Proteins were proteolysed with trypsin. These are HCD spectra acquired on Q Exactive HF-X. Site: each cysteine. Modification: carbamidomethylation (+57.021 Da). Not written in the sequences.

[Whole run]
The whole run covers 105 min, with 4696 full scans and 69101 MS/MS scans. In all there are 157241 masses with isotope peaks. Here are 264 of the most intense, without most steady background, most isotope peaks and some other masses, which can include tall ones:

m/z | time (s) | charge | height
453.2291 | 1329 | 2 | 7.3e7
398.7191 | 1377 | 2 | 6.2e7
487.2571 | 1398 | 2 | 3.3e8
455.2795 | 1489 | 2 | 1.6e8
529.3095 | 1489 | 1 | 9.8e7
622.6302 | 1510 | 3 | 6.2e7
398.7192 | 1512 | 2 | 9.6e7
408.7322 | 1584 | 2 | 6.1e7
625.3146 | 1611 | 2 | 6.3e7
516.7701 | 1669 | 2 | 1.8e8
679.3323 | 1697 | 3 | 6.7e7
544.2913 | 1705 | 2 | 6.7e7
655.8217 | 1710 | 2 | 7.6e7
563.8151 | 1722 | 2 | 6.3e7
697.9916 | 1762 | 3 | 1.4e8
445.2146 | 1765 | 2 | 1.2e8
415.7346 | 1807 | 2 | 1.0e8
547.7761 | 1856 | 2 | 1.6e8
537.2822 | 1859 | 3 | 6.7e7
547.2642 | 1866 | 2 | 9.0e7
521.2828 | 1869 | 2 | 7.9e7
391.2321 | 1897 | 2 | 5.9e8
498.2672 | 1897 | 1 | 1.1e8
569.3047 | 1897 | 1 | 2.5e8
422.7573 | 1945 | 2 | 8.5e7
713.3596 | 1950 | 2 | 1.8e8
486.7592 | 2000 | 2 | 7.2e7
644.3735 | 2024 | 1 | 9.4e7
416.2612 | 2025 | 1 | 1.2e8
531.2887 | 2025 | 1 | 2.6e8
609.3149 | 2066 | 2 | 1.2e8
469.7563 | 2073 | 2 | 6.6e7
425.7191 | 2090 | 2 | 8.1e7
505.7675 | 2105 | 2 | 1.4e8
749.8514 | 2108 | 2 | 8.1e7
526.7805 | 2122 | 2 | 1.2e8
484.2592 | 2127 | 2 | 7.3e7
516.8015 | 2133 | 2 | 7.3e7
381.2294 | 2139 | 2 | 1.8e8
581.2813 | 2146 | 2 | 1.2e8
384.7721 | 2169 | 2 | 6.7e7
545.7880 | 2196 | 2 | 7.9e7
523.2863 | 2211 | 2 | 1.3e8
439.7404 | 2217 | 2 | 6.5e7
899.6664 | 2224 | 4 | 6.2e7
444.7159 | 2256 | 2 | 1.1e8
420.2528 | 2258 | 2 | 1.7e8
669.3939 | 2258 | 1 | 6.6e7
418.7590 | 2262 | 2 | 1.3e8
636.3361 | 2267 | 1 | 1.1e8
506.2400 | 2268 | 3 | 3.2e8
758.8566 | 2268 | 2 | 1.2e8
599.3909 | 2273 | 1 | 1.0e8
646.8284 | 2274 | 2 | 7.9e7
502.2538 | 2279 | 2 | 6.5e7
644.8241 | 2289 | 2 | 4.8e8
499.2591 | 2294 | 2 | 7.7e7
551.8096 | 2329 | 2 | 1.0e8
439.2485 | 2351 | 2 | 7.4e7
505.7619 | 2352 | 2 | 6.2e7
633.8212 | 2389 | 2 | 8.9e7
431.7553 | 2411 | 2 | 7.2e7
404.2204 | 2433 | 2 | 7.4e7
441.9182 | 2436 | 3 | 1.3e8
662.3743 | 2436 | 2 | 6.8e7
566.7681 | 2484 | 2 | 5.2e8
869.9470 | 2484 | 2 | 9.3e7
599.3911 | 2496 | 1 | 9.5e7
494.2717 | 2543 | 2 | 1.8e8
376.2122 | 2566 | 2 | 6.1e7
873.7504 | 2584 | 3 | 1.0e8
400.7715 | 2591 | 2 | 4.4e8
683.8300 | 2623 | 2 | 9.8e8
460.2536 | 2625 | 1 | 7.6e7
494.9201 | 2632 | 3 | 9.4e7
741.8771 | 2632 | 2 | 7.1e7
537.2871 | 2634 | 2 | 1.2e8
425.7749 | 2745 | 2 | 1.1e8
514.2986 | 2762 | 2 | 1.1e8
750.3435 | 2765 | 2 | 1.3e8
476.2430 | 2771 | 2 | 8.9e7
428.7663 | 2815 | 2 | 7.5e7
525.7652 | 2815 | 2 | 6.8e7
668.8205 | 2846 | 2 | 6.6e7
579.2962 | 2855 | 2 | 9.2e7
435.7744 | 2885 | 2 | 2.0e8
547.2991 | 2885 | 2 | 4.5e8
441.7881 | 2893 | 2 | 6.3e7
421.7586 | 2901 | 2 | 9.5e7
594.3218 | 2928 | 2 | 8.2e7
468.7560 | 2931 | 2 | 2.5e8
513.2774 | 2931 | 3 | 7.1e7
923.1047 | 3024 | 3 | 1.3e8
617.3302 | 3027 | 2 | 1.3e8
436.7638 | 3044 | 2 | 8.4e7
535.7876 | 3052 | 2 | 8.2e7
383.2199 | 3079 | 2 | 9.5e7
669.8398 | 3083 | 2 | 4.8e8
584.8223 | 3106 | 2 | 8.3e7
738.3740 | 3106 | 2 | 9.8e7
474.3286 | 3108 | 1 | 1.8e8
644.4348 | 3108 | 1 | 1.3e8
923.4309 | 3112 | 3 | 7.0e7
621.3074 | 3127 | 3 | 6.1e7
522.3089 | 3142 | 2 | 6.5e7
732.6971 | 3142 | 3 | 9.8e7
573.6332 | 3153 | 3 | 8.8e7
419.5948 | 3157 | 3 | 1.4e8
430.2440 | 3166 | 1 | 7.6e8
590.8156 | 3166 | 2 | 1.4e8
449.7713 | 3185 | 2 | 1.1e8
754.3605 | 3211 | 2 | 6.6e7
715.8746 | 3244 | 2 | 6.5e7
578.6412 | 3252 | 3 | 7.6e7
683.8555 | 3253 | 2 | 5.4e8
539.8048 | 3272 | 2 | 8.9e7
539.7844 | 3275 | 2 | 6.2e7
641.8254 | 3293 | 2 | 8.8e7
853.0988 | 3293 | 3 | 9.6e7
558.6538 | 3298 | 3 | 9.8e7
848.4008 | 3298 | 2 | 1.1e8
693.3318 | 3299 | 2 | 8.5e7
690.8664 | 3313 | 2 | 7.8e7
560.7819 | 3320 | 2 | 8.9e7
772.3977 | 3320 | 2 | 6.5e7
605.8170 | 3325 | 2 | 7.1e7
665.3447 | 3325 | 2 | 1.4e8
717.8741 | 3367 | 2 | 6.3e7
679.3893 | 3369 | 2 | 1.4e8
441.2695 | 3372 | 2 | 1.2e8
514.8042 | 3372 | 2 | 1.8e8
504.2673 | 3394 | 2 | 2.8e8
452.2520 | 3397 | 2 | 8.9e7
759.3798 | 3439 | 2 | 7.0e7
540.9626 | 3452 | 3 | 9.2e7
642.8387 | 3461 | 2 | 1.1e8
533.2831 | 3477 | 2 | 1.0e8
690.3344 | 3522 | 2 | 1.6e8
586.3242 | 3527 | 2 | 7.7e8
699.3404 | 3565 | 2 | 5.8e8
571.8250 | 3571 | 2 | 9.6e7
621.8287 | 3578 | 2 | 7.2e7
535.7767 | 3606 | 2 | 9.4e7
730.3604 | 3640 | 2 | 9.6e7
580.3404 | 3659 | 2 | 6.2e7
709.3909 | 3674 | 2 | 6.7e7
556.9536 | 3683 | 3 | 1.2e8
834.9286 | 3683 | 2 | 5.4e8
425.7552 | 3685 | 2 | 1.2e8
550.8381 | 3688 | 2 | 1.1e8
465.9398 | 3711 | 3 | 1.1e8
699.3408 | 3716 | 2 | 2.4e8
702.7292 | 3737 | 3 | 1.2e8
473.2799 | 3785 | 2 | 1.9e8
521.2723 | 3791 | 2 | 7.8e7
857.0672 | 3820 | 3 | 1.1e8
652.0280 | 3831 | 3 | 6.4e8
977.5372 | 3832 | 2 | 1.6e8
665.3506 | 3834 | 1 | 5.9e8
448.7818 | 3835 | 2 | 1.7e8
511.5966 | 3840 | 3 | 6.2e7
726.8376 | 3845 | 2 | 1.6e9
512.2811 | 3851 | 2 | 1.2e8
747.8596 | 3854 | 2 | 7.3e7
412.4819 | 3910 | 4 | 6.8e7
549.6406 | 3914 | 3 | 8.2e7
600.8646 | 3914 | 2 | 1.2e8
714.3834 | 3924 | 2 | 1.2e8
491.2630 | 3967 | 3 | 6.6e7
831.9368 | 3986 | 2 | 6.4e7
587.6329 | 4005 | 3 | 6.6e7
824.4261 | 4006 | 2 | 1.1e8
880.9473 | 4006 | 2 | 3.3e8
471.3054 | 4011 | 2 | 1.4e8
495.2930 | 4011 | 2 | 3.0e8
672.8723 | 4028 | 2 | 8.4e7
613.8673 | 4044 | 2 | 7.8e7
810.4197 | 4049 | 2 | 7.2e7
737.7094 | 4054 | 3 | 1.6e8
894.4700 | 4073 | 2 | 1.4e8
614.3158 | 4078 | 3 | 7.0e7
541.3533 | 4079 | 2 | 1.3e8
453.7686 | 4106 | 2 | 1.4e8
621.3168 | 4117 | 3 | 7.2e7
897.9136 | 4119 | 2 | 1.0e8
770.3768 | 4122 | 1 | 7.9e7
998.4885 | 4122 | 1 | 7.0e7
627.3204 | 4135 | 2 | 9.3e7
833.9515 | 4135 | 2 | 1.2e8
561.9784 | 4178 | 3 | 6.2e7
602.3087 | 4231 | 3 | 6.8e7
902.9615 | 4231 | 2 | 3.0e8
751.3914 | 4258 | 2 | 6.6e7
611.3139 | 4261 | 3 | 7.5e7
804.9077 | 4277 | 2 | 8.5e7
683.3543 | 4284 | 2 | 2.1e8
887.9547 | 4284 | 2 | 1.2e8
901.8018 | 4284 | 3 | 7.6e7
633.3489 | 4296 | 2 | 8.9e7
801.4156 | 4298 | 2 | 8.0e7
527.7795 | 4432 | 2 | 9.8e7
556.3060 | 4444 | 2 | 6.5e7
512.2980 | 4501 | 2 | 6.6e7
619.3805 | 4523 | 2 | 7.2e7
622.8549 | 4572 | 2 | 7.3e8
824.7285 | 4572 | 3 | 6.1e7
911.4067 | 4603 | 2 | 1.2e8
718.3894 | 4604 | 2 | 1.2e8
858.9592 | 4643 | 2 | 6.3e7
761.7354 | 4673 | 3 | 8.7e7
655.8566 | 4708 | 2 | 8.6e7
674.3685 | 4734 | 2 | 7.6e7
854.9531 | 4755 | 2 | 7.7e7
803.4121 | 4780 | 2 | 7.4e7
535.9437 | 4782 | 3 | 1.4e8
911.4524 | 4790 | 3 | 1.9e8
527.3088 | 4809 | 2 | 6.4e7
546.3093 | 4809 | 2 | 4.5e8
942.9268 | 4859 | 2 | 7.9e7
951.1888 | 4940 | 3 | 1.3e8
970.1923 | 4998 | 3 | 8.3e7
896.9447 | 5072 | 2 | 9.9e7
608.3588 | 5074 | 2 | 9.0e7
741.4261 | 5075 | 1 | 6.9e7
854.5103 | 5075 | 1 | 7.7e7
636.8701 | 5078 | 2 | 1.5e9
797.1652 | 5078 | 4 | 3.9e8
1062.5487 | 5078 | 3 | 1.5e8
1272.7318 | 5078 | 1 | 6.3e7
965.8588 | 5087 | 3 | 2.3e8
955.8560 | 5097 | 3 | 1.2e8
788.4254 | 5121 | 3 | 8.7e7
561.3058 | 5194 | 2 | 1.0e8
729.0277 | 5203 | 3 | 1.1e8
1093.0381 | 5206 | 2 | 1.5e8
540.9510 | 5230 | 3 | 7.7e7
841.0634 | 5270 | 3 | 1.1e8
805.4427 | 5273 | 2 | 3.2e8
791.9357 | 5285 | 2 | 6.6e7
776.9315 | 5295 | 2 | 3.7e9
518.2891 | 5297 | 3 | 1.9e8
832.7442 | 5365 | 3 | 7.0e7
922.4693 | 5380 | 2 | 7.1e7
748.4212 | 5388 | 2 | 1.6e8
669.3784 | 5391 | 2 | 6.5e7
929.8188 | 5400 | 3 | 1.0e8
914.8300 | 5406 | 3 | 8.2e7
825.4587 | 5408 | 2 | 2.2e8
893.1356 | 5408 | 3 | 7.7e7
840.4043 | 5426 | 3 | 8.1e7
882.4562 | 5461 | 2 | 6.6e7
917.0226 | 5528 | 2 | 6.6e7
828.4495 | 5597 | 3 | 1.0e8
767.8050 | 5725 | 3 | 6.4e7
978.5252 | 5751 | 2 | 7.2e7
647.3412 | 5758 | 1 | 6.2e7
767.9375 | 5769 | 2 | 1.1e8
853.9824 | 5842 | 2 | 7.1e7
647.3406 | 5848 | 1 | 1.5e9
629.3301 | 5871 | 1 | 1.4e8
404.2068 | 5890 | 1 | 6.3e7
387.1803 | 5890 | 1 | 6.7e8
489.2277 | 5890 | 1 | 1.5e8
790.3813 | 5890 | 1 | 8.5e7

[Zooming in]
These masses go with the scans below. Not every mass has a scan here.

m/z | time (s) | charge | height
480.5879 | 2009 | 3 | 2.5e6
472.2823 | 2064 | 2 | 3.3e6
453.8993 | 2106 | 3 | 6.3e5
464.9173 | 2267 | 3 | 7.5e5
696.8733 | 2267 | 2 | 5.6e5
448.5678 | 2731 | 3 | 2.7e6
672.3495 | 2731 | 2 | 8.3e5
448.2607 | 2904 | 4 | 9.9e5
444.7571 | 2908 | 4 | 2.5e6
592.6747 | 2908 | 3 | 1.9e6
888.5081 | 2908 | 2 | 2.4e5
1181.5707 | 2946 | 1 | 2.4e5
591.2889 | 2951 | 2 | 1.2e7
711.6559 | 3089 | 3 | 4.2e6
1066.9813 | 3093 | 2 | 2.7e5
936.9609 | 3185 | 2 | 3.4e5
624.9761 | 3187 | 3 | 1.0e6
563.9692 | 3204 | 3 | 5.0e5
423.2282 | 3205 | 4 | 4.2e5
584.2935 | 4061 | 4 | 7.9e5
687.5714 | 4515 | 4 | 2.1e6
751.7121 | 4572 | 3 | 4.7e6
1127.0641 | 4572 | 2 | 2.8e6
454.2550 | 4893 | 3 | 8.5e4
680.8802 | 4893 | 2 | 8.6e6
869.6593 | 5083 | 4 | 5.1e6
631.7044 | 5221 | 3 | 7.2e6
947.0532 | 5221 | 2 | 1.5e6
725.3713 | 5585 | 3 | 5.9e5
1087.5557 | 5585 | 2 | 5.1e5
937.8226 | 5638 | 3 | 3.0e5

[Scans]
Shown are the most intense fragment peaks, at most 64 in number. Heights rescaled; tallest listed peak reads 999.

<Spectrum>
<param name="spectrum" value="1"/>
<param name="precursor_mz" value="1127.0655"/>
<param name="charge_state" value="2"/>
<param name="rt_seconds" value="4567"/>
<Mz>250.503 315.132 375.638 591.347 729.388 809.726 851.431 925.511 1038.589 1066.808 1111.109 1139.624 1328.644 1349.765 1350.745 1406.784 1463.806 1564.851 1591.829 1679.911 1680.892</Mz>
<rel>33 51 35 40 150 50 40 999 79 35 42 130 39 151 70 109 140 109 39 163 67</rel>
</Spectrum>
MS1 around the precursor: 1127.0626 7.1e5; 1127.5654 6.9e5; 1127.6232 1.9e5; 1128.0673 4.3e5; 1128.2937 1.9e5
Peptide: GQECVDTGGPITIPVGPETLGR
Certainty: 0.90
Ion assignments: b3 (315.132), y7 (729.388), y9 (925.511), y10 (1038.589), y11 (1139.624), y13 (1349.765), y14 (1406.784), y15 (1463.806), y16 (1564.851), y17 (1679.911)

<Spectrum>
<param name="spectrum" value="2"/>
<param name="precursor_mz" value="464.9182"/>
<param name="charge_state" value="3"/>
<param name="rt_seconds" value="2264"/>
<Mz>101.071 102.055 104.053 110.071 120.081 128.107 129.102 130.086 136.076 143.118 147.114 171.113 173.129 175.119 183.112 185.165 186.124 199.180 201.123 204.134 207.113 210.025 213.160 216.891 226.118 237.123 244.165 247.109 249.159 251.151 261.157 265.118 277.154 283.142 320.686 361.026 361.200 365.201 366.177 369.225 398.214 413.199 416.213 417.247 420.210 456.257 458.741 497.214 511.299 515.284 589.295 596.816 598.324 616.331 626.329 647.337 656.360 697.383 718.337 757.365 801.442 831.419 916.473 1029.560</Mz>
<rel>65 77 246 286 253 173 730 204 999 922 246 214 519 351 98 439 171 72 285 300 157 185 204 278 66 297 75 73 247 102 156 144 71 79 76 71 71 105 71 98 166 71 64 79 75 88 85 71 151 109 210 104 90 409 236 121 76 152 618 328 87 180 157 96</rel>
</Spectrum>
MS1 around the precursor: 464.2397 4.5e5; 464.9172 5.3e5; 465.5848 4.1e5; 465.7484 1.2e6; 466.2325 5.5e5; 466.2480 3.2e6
Peptide: VTYLDGKPVTDGK
Certainty: 0.99
Ion assignments: y1-H2O (129.102), y1-NH3 (130.086), imm(Y) (136.076), y1 (147.114), a2 (173.129), b2-H2O (183.112), y2-H2O (186.124), b2 (201.123), y2 (204.134), y11^3 (398.214), y4 (420.210), y9^2 (458.741), y10^2 (515.284), y11^2 (596.816), y6-H2O (598.324), y6 (616.331), y12^2 (647.337), y8 (801.442), y9 (916.473), y10 (1029.560)

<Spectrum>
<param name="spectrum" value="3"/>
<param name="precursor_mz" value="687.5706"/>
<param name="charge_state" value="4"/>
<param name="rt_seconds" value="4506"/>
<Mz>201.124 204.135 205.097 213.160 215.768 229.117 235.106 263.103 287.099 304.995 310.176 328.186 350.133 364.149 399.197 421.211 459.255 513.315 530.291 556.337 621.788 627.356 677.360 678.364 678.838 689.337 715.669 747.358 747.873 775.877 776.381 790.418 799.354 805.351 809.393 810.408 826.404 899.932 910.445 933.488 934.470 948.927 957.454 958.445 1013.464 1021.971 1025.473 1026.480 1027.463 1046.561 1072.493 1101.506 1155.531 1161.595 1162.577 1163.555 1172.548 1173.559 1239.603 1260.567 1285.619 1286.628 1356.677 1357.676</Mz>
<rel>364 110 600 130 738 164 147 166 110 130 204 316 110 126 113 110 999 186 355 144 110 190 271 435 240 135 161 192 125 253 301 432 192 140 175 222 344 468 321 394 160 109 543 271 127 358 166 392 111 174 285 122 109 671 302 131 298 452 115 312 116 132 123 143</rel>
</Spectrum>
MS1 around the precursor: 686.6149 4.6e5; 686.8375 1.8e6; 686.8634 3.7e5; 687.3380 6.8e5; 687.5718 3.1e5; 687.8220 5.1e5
Peptide: FGLDGNTEDFTGHALALYRDDEYK
Certainty: 0.99
Ion assignments: b2 (205.097), int. DGN (287.099), y2 (310.176), int. DFT (364.149), y3-H2O (421.211), y11^2 (678.838), y12^2 (747.358), y13^2 (775.877), y13^2 isotope (776.381), y14^2 (826.404), y15^2 (899.932), y16-NH3^2 (948.927), y16^2 (957.454), y17-NH3^2 (1013.464), y17^2 (1021.971), y18^2 (1072.493), y8 (1101.506), y9-NH3 (1155.531), y9 (1172.548), y10 (1285.619), y10 isotope (1286.628), y11 (1356.677), y11 isotope (1357.676)

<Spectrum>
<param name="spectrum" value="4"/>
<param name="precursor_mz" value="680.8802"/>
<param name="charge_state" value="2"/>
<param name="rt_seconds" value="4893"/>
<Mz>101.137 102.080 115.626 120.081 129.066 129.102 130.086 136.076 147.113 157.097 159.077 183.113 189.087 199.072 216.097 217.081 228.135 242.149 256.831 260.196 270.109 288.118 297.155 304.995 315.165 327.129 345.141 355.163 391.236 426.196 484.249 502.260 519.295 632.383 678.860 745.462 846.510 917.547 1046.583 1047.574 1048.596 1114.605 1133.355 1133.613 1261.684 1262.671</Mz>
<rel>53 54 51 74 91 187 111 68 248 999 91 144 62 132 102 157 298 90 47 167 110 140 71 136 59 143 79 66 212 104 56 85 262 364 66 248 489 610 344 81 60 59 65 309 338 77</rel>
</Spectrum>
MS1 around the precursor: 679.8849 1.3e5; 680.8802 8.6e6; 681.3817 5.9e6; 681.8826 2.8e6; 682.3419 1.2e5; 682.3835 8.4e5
Peptide: VGASEATLLQMLK
Certainty: 0.99
Ion assignments: int. GA (129.066), a2 (129.102), y1-NH3 (130.086), y1 (147.113), b2 (157.097), int. AS (159.077), int. SE-CO (189.087), int. SE-H2O (199.072), int. GAS (216.097), int. SE (217.081), b3 (228.135), int. LQ (242.149), y2 (260.196), int. ASE-H2O (270.109), int. ASE (288.118), b4-H2O (297.155), b4 (315.165), int. GASE (345.141), y3 (391.236), b5-H2O (426.196), y4 (519.295), y5 (632.383), y6 (745.462), y7 (846.510), y8 (917.547), y9 (1046.583), y10 (1133.613), y12 (1261.684)

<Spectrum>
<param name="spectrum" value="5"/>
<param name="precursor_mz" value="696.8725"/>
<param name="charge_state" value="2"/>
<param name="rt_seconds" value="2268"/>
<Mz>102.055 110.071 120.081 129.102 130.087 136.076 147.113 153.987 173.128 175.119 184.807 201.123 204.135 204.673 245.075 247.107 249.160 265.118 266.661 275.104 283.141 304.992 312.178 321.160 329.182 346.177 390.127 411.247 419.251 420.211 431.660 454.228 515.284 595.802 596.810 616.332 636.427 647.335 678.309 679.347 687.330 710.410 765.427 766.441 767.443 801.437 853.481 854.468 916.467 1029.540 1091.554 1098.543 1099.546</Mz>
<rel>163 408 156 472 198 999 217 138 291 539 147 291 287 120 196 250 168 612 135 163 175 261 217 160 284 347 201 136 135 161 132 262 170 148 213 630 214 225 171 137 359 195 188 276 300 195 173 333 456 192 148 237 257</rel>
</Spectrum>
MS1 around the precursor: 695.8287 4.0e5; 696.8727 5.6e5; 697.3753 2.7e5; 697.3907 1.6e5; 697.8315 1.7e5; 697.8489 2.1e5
The same neutral mass as scan 2, at another charge and at about the same time. The peaks in common include scan 2's y4, y6, y8, y9, y10, y10^2, y11^2 and y12^2.
Peptide: VTYLDGKPVTDGK
Certainty: 0.99
Ion assignments: y1-H2O (129.102), y1-NH3 (130.087), imm(Y) (136.076), y1 (147.113), a2 (173.128), b2 (201.123), y2 (204.135), b3-H2O (346.177), y4 (420.211), y10^2 (515.284), y11^2 (596.810), y6 (616.332), y12^2 (647.335), y8 (801.437), y9 (916.467), y10 (1029.540)

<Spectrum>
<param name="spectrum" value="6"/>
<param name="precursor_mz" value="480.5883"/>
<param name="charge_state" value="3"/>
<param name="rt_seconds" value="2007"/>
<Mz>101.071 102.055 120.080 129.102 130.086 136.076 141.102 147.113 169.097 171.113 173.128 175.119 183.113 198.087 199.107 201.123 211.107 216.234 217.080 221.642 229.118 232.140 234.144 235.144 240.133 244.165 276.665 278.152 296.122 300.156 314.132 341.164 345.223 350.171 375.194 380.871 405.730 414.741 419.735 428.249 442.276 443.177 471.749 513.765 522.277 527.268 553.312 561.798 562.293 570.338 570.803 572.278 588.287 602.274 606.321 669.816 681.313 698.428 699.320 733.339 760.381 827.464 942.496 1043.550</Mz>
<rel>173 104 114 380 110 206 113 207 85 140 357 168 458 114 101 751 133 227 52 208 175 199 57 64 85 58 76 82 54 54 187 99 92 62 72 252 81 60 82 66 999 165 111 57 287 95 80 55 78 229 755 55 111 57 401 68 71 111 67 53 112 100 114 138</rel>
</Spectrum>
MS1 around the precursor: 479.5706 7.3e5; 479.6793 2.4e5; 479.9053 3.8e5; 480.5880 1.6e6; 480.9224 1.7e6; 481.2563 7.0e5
Peptide: no reliable match

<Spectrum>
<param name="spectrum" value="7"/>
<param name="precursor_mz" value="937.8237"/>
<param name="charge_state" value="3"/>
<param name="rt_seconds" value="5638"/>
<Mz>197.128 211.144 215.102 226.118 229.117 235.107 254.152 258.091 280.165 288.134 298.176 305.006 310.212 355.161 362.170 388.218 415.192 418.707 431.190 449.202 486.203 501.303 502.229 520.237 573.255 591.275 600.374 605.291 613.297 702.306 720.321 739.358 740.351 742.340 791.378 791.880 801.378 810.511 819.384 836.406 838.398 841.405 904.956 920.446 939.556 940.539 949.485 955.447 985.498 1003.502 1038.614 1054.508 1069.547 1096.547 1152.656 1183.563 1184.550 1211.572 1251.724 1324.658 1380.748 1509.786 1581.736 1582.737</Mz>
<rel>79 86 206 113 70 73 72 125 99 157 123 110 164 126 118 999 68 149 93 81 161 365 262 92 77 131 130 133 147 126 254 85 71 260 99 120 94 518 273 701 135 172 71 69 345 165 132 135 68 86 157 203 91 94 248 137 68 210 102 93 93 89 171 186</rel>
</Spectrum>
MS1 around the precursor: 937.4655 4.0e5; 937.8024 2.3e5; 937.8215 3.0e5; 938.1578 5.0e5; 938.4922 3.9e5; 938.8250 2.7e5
Peptide: DVFSAAEVPIAWEEVN(deam)VEPIILPSGK as its M+1 isotope
Certainty: 0.85
Other candidates: other (confidence 0.15)
Ion assignments: b2 (215.102), int. LPS-H2O (280.165), int. LPS (298.176), int. VPI (310.212), b3 (362.170), y4 (388.218), b4-H2O (431.190), b4 (449.202), y5 (501.303), b5-H2O (502.229), b5 (520.237), b6 (591.275), b7-H2O (702.306), b7 (720.321), b8-H2O (801.378), b8 (819.384)

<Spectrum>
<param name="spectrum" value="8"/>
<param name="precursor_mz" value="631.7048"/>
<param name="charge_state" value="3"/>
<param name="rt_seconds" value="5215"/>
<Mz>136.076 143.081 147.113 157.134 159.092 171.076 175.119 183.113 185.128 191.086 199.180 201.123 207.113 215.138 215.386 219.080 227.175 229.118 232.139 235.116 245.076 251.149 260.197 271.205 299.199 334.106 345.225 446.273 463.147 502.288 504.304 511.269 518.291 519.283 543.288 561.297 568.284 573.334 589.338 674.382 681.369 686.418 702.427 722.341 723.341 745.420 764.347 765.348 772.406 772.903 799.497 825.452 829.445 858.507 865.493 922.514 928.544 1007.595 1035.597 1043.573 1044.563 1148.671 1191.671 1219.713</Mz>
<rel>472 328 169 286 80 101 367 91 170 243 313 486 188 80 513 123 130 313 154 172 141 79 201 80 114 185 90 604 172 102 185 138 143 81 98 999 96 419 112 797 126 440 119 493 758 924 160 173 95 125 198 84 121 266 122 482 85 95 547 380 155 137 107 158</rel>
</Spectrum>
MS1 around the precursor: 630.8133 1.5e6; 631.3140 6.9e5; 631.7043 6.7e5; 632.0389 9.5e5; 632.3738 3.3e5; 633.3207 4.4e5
Peptide: unknown

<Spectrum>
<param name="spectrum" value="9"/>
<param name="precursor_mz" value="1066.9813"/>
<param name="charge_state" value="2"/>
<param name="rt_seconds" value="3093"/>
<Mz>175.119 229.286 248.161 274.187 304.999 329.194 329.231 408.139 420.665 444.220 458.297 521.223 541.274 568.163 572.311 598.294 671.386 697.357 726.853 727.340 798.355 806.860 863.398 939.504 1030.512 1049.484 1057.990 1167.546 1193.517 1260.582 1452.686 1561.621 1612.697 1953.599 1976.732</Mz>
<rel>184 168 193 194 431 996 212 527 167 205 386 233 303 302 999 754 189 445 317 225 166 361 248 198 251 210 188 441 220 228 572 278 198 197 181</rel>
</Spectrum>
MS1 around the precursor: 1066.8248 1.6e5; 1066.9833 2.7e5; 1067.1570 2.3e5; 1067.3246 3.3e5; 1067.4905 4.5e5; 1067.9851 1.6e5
Peptide: YEDICPSTHNMNVPNVSR
Certainty: 0.90
Ion assignments: y1 (175.119), b3 (408.139), b4 (521.223), y5 (572.311), y6 (671.386), y13^2 (726.853), y14-NH3^2 (798.355), y14^2 (806.860), y15^2 (863.398), y9 (1030.512), prec-H2O^2 (1057.990), y10 (1167.546), y13 (1452.686), b13 (1561.621)

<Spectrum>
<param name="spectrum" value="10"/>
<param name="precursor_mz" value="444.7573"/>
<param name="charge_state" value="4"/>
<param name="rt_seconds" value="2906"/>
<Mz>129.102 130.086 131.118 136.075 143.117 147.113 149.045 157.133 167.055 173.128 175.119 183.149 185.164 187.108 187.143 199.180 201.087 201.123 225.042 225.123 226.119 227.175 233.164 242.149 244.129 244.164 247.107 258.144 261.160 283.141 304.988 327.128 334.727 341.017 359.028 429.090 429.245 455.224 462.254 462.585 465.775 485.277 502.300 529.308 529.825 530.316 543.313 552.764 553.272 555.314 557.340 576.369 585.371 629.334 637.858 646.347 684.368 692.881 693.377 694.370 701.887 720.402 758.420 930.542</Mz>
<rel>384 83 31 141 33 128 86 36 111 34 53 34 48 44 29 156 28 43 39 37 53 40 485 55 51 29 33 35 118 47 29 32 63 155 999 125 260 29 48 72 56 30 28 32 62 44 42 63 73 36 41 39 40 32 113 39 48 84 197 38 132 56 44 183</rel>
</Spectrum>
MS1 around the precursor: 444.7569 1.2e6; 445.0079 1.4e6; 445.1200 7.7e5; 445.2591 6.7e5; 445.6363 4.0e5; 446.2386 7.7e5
Peptide: IFIQTDKPIYKPGQK
Certainty: 0.99
Ion assignments: y1-H2O (129.102), y1-NH3 (130.086), imm(Y) (136.075), y1 (147.113), a2 (233.164), y2-NH3 (258.144), b2 (261.160), int. PGQ (283.141), y4 (429.245), y8^2 (465.775), b4-NH3 (485.277), b4 (502.300), y9^2 (529.825), y5 (557.340), y11^2 (637.858), y12-H2O^2 (692.881), y12-NH3^2 (693.377), y12^2 (701.887), y6 (720.402), y8 (930.542)

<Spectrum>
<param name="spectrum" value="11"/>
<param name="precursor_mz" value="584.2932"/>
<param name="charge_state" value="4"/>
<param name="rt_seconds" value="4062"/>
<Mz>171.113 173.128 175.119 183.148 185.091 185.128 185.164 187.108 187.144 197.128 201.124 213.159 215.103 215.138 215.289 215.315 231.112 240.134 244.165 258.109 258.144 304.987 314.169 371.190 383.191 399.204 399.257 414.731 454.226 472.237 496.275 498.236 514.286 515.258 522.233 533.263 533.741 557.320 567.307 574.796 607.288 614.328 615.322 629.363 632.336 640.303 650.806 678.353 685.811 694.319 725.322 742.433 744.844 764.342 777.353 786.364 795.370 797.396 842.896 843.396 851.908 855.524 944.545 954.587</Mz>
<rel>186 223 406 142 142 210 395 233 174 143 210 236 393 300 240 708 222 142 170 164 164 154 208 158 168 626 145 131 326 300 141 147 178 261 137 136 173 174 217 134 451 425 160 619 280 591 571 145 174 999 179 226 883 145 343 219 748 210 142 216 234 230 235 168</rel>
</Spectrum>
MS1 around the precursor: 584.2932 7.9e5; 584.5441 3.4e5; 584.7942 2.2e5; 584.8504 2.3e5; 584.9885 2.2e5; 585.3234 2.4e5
Peptide: QFGSLVLTTSSGIMDHEEARR
Certainty: 0.99
Ion assignments: int. GI (171.113), int. SL-CO (173.128), y1 (175.119), int. LV-CO (185.164), int. LT-CO (187.144), int. LT-H2O (197.128), int. SL (201.124), int. LV (213.159), int. LT (215.138), int. GSL-H2O (240.134), int. GSL (258.144), y6^2 (399.204), b5-H2O (515.258), y8^2 (522.233), b5 (533.263), y10^2 (607.288), b6-H2O (614.328), b6-NH3 (615.322), b6 (632.336), y11^2 (650.806), y12-NH3^2 (685.811), y12^2 (694.319), y13^2 (744.844), y14-H2O^2 (786.364), y14^2 (795.370), y6 (797.396), y15-H2O^2 (842.896), y15-NH3^2 (843.396), y15^2 (851.908)

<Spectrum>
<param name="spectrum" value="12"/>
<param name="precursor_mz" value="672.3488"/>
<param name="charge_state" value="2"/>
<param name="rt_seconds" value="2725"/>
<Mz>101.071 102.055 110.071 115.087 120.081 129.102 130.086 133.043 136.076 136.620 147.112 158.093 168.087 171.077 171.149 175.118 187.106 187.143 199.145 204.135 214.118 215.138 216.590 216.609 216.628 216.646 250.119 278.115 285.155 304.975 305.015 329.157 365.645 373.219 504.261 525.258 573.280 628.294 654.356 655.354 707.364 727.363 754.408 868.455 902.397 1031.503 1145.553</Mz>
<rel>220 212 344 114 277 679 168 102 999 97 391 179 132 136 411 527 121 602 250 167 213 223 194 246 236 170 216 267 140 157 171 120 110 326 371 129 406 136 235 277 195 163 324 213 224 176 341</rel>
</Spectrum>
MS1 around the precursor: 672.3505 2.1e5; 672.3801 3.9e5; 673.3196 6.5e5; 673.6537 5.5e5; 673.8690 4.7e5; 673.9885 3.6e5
Peptide: VVNYNHIMPTR
Certainty: 0.99
Ion assignments: imm(H) (110.071), imm(Y) (136.076), y1-NH3 (158.093), a2 (171.149), y1 (175.118), b2 (199.145), int. VN (214.118), int. NY-CO (250.119), int. NY (278.115), y3 (373.219), y4 (504.261), y9^2 (573.280), b6 (727.363), y6 (754.408), y7 (868.455), y8 (1031.503), y9 (1145.553)

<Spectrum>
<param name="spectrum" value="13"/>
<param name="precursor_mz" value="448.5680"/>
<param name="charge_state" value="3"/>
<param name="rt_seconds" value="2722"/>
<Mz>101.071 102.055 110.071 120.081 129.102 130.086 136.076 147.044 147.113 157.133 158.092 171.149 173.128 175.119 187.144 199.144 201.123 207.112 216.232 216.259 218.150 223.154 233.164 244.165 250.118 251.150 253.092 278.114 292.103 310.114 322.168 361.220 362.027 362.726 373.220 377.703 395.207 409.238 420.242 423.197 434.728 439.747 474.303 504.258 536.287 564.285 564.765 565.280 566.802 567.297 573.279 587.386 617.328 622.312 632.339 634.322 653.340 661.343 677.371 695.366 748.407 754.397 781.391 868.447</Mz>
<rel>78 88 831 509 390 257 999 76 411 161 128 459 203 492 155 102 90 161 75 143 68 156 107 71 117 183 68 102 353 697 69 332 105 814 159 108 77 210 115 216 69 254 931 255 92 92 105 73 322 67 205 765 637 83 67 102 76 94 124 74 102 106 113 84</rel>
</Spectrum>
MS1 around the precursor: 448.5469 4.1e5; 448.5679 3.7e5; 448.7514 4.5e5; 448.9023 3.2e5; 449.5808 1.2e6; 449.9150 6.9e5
Same neutral mass as scan 12, at another charge and at about the same time. Recurring here: scan 12's b2, y1, y3, y4, y6, y7 and y9^2.
Peptide: VVNYNHIMPTR
Certainty: 0.99
Ion assignments: imm(H) (110.071), imm(Y) (136.076), y1-NH3 (158.092), a2 (171.149), y1 (175.119), b2 (199.144), y3 (373.220), y6^2 (377.703), y7^2 (434.728), y4 (504.258), y9-NH3^2 (564.765), y9^2 (573.279), y6 (754.397), y7 (868.447)

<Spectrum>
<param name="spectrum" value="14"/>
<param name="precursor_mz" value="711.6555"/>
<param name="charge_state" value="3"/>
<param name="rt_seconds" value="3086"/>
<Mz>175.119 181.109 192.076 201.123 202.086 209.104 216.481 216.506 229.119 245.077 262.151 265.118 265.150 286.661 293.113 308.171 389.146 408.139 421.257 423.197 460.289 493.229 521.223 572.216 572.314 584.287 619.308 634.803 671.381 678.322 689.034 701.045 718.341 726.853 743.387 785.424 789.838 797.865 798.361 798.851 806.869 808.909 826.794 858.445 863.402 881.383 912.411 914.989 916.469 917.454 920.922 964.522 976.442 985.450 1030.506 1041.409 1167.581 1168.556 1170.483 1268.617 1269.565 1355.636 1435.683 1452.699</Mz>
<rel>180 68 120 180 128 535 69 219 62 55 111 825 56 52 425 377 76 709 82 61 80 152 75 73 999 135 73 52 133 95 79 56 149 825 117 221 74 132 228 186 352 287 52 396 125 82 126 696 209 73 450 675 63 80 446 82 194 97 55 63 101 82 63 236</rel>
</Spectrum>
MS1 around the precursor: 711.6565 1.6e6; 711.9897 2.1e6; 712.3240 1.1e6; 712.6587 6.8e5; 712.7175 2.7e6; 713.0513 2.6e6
The same neutral mass as scan 9, in a different charge state and at about the same time. Recurring here: that scan's y1, y5, y6, y9, y13, y13^2, y14^2 and y15^2.
Peptide: YEDICPSTHNMNVPNVSR
Certainty: 0.99
Ion assignments: y1 (175.119), int. DI-CO (201.123), int. DI (229.119), int. ED (245.077), y2 (262.151), a2 (265.118), y5^2 (286.661), b2 (293.113), int. DIC (389.146), b3 (408.139), int. PSTH (423.197), a4 (493.229), b4 (521.223), y5 (572.314), y10^2 (584.287), y11^2 (634.803), y6 (671.381), y12^2 (678.322), y13-NH3^2 (718.341), y13^2 (726.853), y7 (785.424), y14-H2O^2 (797.865), y14-NH3^2 (798.361), y14^2 (806.869), y15^2 (863.402), y16-NH3^2 (912.411), y8 (916.469), y16^2 (920.922), y17-H2O^2 (976.442), y17^2 (985.450), y9 (1030.506), y10 (1167.581), y11 (1268.617), y12 (1355.636), y13-NH3 (1435.683), y13 (1452.699)

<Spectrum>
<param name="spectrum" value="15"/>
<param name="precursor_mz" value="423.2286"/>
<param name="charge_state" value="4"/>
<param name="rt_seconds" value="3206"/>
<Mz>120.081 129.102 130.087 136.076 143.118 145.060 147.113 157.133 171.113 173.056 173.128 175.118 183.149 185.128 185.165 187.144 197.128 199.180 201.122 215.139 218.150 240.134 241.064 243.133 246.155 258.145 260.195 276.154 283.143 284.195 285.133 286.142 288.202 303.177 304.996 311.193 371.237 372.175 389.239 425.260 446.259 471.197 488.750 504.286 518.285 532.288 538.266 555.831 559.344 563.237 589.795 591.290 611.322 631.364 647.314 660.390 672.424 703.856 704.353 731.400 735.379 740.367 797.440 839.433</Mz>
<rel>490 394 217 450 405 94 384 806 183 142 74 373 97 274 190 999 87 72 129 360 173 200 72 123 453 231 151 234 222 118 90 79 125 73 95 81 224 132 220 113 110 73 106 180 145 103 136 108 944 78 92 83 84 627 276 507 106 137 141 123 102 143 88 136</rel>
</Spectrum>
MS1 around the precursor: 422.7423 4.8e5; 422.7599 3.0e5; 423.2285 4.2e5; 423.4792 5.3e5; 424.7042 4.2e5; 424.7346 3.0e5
Peptide: LAVLDTTHVEHIDAR
Certainty: 0.99
Ion assignments: a2 (157.133), y1 (175.118), b2 (185.128), y2 (246.155), b3 (284.195), y8^2 (488.750), y10^2 (589.795), y5 (611.322), y11^2 (647.314), y12^2 (703.856), y12^2 isotope (704.353), y6 (740.367), y7 (839.433)

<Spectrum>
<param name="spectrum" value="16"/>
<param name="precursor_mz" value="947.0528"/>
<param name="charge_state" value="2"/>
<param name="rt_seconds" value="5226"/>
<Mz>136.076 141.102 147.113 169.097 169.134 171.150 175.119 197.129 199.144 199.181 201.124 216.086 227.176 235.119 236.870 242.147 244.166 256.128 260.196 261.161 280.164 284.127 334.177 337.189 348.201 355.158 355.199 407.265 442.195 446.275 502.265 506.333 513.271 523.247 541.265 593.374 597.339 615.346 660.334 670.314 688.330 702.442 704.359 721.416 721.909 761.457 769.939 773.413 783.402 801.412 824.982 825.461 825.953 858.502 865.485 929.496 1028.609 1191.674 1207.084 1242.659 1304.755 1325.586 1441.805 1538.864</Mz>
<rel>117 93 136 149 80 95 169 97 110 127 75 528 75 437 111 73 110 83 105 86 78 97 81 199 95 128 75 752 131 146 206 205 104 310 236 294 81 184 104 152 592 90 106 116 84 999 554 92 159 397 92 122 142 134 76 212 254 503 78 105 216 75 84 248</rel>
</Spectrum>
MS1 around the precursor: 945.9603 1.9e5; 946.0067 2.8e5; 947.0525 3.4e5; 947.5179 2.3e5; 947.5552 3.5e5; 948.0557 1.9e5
Peptide: unassigned

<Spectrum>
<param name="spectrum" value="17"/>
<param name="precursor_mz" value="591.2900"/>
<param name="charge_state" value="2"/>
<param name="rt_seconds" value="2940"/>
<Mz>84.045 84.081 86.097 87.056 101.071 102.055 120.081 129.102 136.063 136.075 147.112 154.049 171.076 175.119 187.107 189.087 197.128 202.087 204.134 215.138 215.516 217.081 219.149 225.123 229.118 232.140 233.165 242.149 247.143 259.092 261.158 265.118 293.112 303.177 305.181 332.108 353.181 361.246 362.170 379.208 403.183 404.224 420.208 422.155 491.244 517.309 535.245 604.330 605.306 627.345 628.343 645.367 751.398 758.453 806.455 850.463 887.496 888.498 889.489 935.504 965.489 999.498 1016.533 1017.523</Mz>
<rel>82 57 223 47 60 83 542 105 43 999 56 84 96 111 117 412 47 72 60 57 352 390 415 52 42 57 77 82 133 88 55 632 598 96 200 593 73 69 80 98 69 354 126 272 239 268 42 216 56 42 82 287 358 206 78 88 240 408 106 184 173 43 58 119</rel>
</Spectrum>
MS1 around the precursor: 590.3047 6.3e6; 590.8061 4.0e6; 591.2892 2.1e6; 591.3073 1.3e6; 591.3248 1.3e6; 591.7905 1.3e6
Peptide: SEDVFIADTGK
Certainty: 0.99
Ion assignments: imm(E-H2O) (84.045), imm(K-NH3) (84.081), imm(L/I) (86.097), imm(E) (102.055), imm(F) (120.081), y1-H2O (129.102), y1 (147.112), y2-NH3 (187.107), a2 (189.087), y2 (204.134), b2 (217.081), y3 (305.181), b3 (332.108), int. DVF (362.170), y4-NH3 (403.183), y4 (420.208), y5 (491.244), y6 (604.330), y7 (751.398), y8 (850.463), y9 (965.489)
Probably mixed in: YEELQITAGR [z=2] - y1 (175.119), y2 (232.140), b2 (293.112), y3 (303.177), y4 (404.224), b3 (422.155), y5 (517.309), y6 (645.367), y7 (758.453), y8 (887.496), y9 (1016.533)

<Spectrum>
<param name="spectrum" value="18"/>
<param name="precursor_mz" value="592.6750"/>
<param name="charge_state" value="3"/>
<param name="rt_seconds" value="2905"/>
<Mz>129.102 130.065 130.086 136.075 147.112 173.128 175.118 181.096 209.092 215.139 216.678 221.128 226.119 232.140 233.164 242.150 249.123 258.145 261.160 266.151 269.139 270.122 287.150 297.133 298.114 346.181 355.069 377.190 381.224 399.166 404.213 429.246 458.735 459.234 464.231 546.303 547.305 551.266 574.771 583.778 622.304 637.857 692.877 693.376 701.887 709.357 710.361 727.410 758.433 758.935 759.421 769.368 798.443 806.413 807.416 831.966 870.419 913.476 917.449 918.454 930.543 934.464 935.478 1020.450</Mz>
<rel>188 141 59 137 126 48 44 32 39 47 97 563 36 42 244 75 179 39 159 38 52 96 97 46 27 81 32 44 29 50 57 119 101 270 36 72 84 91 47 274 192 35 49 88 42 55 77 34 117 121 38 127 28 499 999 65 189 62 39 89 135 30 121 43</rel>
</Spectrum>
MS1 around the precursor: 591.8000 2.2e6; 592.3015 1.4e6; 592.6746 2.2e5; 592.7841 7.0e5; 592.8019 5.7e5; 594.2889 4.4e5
Same neutral mass as scan 10, at another charge and at about the same time. Shared peaks include that scan's b2, y1, y4, y8, y11^2 and y12^2.
Peptide: IFIQTDKPIYKPGQK
Certainty: 0.99
Ion assignments: y1-H2O (129.102), y1-NH3 (130.086), imm(Y) (136.075), y1 (147.112), a2 (233.164), y2-NH3 (258.145), b2 (261.160), y4 (429.246), y11^2 (637.857), y12-H2O^2 (692.877), y12-NH3^2 (693.376), y12^2 (701.887), y13^2 (758.433), y13^2 isotope (758.935), y14^2 (831.966), y8 (930.543)

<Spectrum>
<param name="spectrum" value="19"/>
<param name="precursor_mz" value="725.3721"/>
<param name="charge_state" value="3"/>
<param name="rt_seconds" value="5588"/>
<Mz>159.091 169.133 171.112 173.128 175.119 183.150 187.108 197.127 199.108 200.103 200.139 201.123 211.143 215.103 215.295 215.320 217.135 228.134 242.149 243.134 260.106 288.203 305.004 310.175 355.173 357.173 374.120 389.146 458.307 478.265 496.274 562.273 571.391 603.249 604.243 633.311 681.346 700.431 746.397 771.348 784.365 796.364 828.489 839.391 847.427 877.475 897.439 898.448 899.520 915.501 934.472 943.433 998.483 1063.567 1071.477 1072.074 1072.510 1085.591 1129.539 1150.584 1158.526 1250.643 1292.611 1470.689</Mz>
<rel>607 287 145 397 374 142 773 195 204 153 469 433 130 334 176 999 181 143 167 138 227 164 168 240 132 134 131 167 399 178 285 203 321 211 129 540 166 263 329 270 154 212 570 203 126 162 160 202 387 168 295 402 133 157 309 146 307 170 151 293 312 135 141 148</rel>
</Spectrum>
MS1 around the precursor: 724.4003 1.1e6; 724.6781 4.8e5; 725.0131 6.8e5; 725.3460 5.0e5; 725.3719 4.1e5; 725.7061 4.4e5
Peptide: TPPTVPMDYSWAQELGLIR
Certainty: 0.99
Ion assignments: imm(W) (159.091), a2 (171.112), y1 (175.119), b2 (199.108), y2 (288.203), y4 (458.307), b5-H2O (478.265), b5 (496.274), y5 (571.391), y6 (700.431), y7 (828.489), b8 (839.391), y8 (899.520), b10-H2O (1071.477), y9 (1085.591)
Probably mixed in: DVMQEVAQLSQFDEELYK [z=3] - b2 (215.103), y2 (310.175), y5 (681.346), y6 (796.364), y7 (943.433), y9 (1158.526)

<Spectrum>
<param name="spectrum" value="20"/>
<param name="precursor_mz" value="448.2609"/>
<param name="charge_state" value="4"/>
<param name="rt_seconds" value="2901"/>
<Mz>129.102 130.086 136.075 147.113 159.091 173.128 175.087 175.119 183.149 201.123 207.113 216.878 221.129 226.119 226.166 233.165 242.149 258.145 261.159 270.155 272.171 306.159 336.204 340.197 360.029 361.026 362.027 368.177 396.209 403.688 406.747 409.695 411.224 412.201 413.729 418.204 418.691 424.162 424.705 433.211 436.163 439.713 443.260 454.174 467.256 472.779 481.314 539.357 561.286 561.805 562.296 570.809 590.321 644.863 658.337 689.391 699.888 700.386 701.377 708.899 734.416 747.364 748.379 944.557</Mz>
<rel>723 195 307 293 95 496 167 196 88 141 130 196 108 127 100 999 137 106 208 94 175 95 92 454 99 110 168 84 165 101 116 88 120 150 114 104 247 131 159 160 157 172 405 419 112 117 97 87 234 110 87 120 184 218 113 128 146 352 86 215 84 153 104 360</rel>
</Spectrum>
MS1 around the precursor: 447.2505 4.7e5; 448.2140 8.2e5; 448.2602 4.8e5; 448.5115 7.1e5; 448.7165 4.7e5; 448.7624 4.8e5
Peptide: no peptide assigned

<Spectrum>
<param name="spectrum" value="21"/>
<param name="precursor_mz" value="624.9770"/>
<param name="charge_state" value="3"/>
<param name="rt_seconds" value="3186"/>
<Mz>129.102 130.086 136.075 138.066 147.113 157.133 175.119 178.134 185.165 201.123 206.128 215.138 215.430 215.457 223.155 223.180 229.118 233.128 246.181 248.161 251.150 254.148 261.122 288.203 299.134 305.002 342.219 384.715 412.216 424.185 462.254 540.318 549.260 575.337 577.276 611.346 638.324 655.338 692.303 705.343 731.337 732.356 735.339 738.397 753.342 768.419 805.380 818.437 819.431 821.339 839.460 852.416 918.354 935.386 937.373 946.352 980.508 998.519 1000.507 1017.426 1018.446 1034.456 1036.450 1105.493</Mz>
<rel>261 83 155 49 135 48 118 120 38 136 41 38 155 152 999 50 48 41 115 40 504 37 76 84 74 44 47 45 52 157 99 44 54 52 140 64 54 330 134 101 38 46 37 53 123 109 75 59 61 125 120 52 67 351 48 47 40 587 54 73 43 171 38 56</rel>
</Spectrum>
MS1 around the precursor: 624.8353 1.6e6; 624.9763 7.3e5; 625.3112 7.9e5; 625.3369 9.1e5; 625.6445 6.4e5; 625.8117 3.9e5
Peptide: DLKPSNIAVNEDCELR
Certainty: 0.99
Ion assignments: y1 (175.119), a2 (201.123), b2 (229.118), y2 (288.203), int. PSN (299.134), b7^2 (384.715), int. PSNI (412.216), y4 (577.276), b6 (655.338), y5 (692.303), b7 (768.419), y6 (821.339), b8 (839.460), y7-NH3 (918.354), y7 (935.386), y8-NH3 (1017.426), y8 (1034.456), y9 (1105.493)

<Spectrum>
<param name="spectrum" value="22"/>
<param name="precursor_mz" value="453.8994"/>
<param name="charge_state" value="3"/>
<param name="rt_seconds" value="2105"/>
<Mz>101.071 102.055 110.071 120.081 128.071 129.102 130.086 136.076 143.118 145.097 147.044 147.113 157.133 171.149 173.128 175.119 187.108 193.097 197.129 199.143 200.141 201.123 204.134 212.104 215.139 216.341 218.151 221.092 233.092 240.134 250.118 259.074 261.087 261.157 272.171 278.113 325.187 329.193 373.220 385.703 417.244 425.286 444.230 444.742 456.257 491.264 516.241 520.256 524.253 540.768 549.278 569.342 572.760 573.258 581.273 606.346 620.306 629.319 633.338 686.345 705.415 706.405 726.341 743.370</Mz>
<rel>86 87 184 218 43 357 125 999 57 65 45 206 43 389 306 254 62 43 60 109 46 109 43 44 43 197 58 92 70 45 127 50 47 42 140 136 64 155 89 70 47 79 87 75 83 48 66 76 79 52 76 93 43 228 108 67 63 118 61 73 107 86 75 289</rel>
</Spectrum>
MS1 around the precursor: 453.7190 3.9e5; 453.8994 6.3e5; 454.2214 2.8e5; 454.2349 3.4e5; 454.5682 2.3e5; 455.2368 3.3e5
Relative to scan 12, this peptide measures about 15.99 Da heavier. The peaks in common include that scan's b2, y1 and y3. Moved by the same mass, divided by the ion's charge: that scan's y4 to 520.256, y9^2 to 581.273.
Peptide: VVNYNHIM(ox)PTR
Certainty: 0.99
Ion assignments: imm(H) (110.071), imm(Y) (136.076), a2 (171.149), y1 (175.119), b2 (199.143), y3 (373.220), y6^2 (385.703), y4-CH4SO (456.257), y4 (520.256), y8^2 (524.253), y9-CH4SO^2 (549.278), y5-CH4SO (569.342), y9-NH3^2 (572.760), b5-NH3 (573.258), y9^2 (581.273), y5 (633.338)

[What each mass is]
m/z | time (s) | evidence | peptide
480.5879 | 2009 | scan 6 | no label
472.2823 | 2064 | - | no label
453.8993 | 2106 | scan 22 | VVNYNHIM(ox)PTR
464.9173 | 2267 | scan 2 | VTYLDGKPVTDGK
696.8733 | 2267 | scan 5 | VTYLDGKPVTDGK
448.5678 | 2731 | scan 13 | VVNYNHIMPTR
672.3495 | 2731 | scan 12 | VVNYNHIMPTR
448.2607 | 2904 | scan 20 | no label
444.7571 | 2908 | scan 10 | IFIQTDKPIYKPGQK
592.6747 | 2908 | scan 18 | IFIQTDKPIYKPGQK
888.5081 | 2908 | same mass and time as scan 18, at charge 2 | IFIQTDKPIYKPGQK
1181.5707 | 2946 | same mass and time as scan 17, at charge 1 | SEDVFIADTGK
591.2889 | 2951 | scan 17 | SEDVFIADTGK
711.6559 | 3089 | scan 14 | YEDICPSTHNMNVPNVSR
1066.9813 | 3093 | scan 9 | YEDICPSTHNMNVPNVSR
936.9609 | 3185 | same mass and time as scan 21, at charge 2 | DLKPSNIAVNEDCELR
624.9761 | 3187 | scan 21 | DLKPSNIAVNEDCELR
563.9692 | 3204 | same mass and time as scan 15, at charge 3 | LAVLDTTHVEHIDAR
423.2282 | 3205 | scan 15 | LAVLDTTHVEHIDAR
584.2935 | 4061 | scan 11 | QFGSLVLTTSSGIMDHEEARR
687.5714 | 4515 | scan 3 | FGLDGNTEDFTGHALALYRDDEYK
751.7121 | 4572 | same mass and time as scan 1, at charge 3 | GQECVDTGGPITIPVGPETLGR
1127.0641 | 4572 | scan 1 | GQECVDTGGPITIPVGPETLGR
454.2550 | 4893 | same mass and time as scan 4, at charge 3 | VGASEATLLQMLK
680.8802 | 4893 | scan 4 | VGASEATLLQMLK
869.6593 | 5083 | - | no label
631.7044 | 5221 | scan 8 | no label
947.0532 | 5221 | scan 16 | no label
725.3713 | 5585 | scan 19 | TPPTVPMDYSWAQELGLIR
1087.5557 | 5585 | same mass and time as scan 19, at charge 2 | TPPTVPMDYSWAQELGLIR
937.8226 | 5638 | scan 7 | DVFSAAEVPIAWEEVN(deam)VEPIILPSGK as its M+1 isotope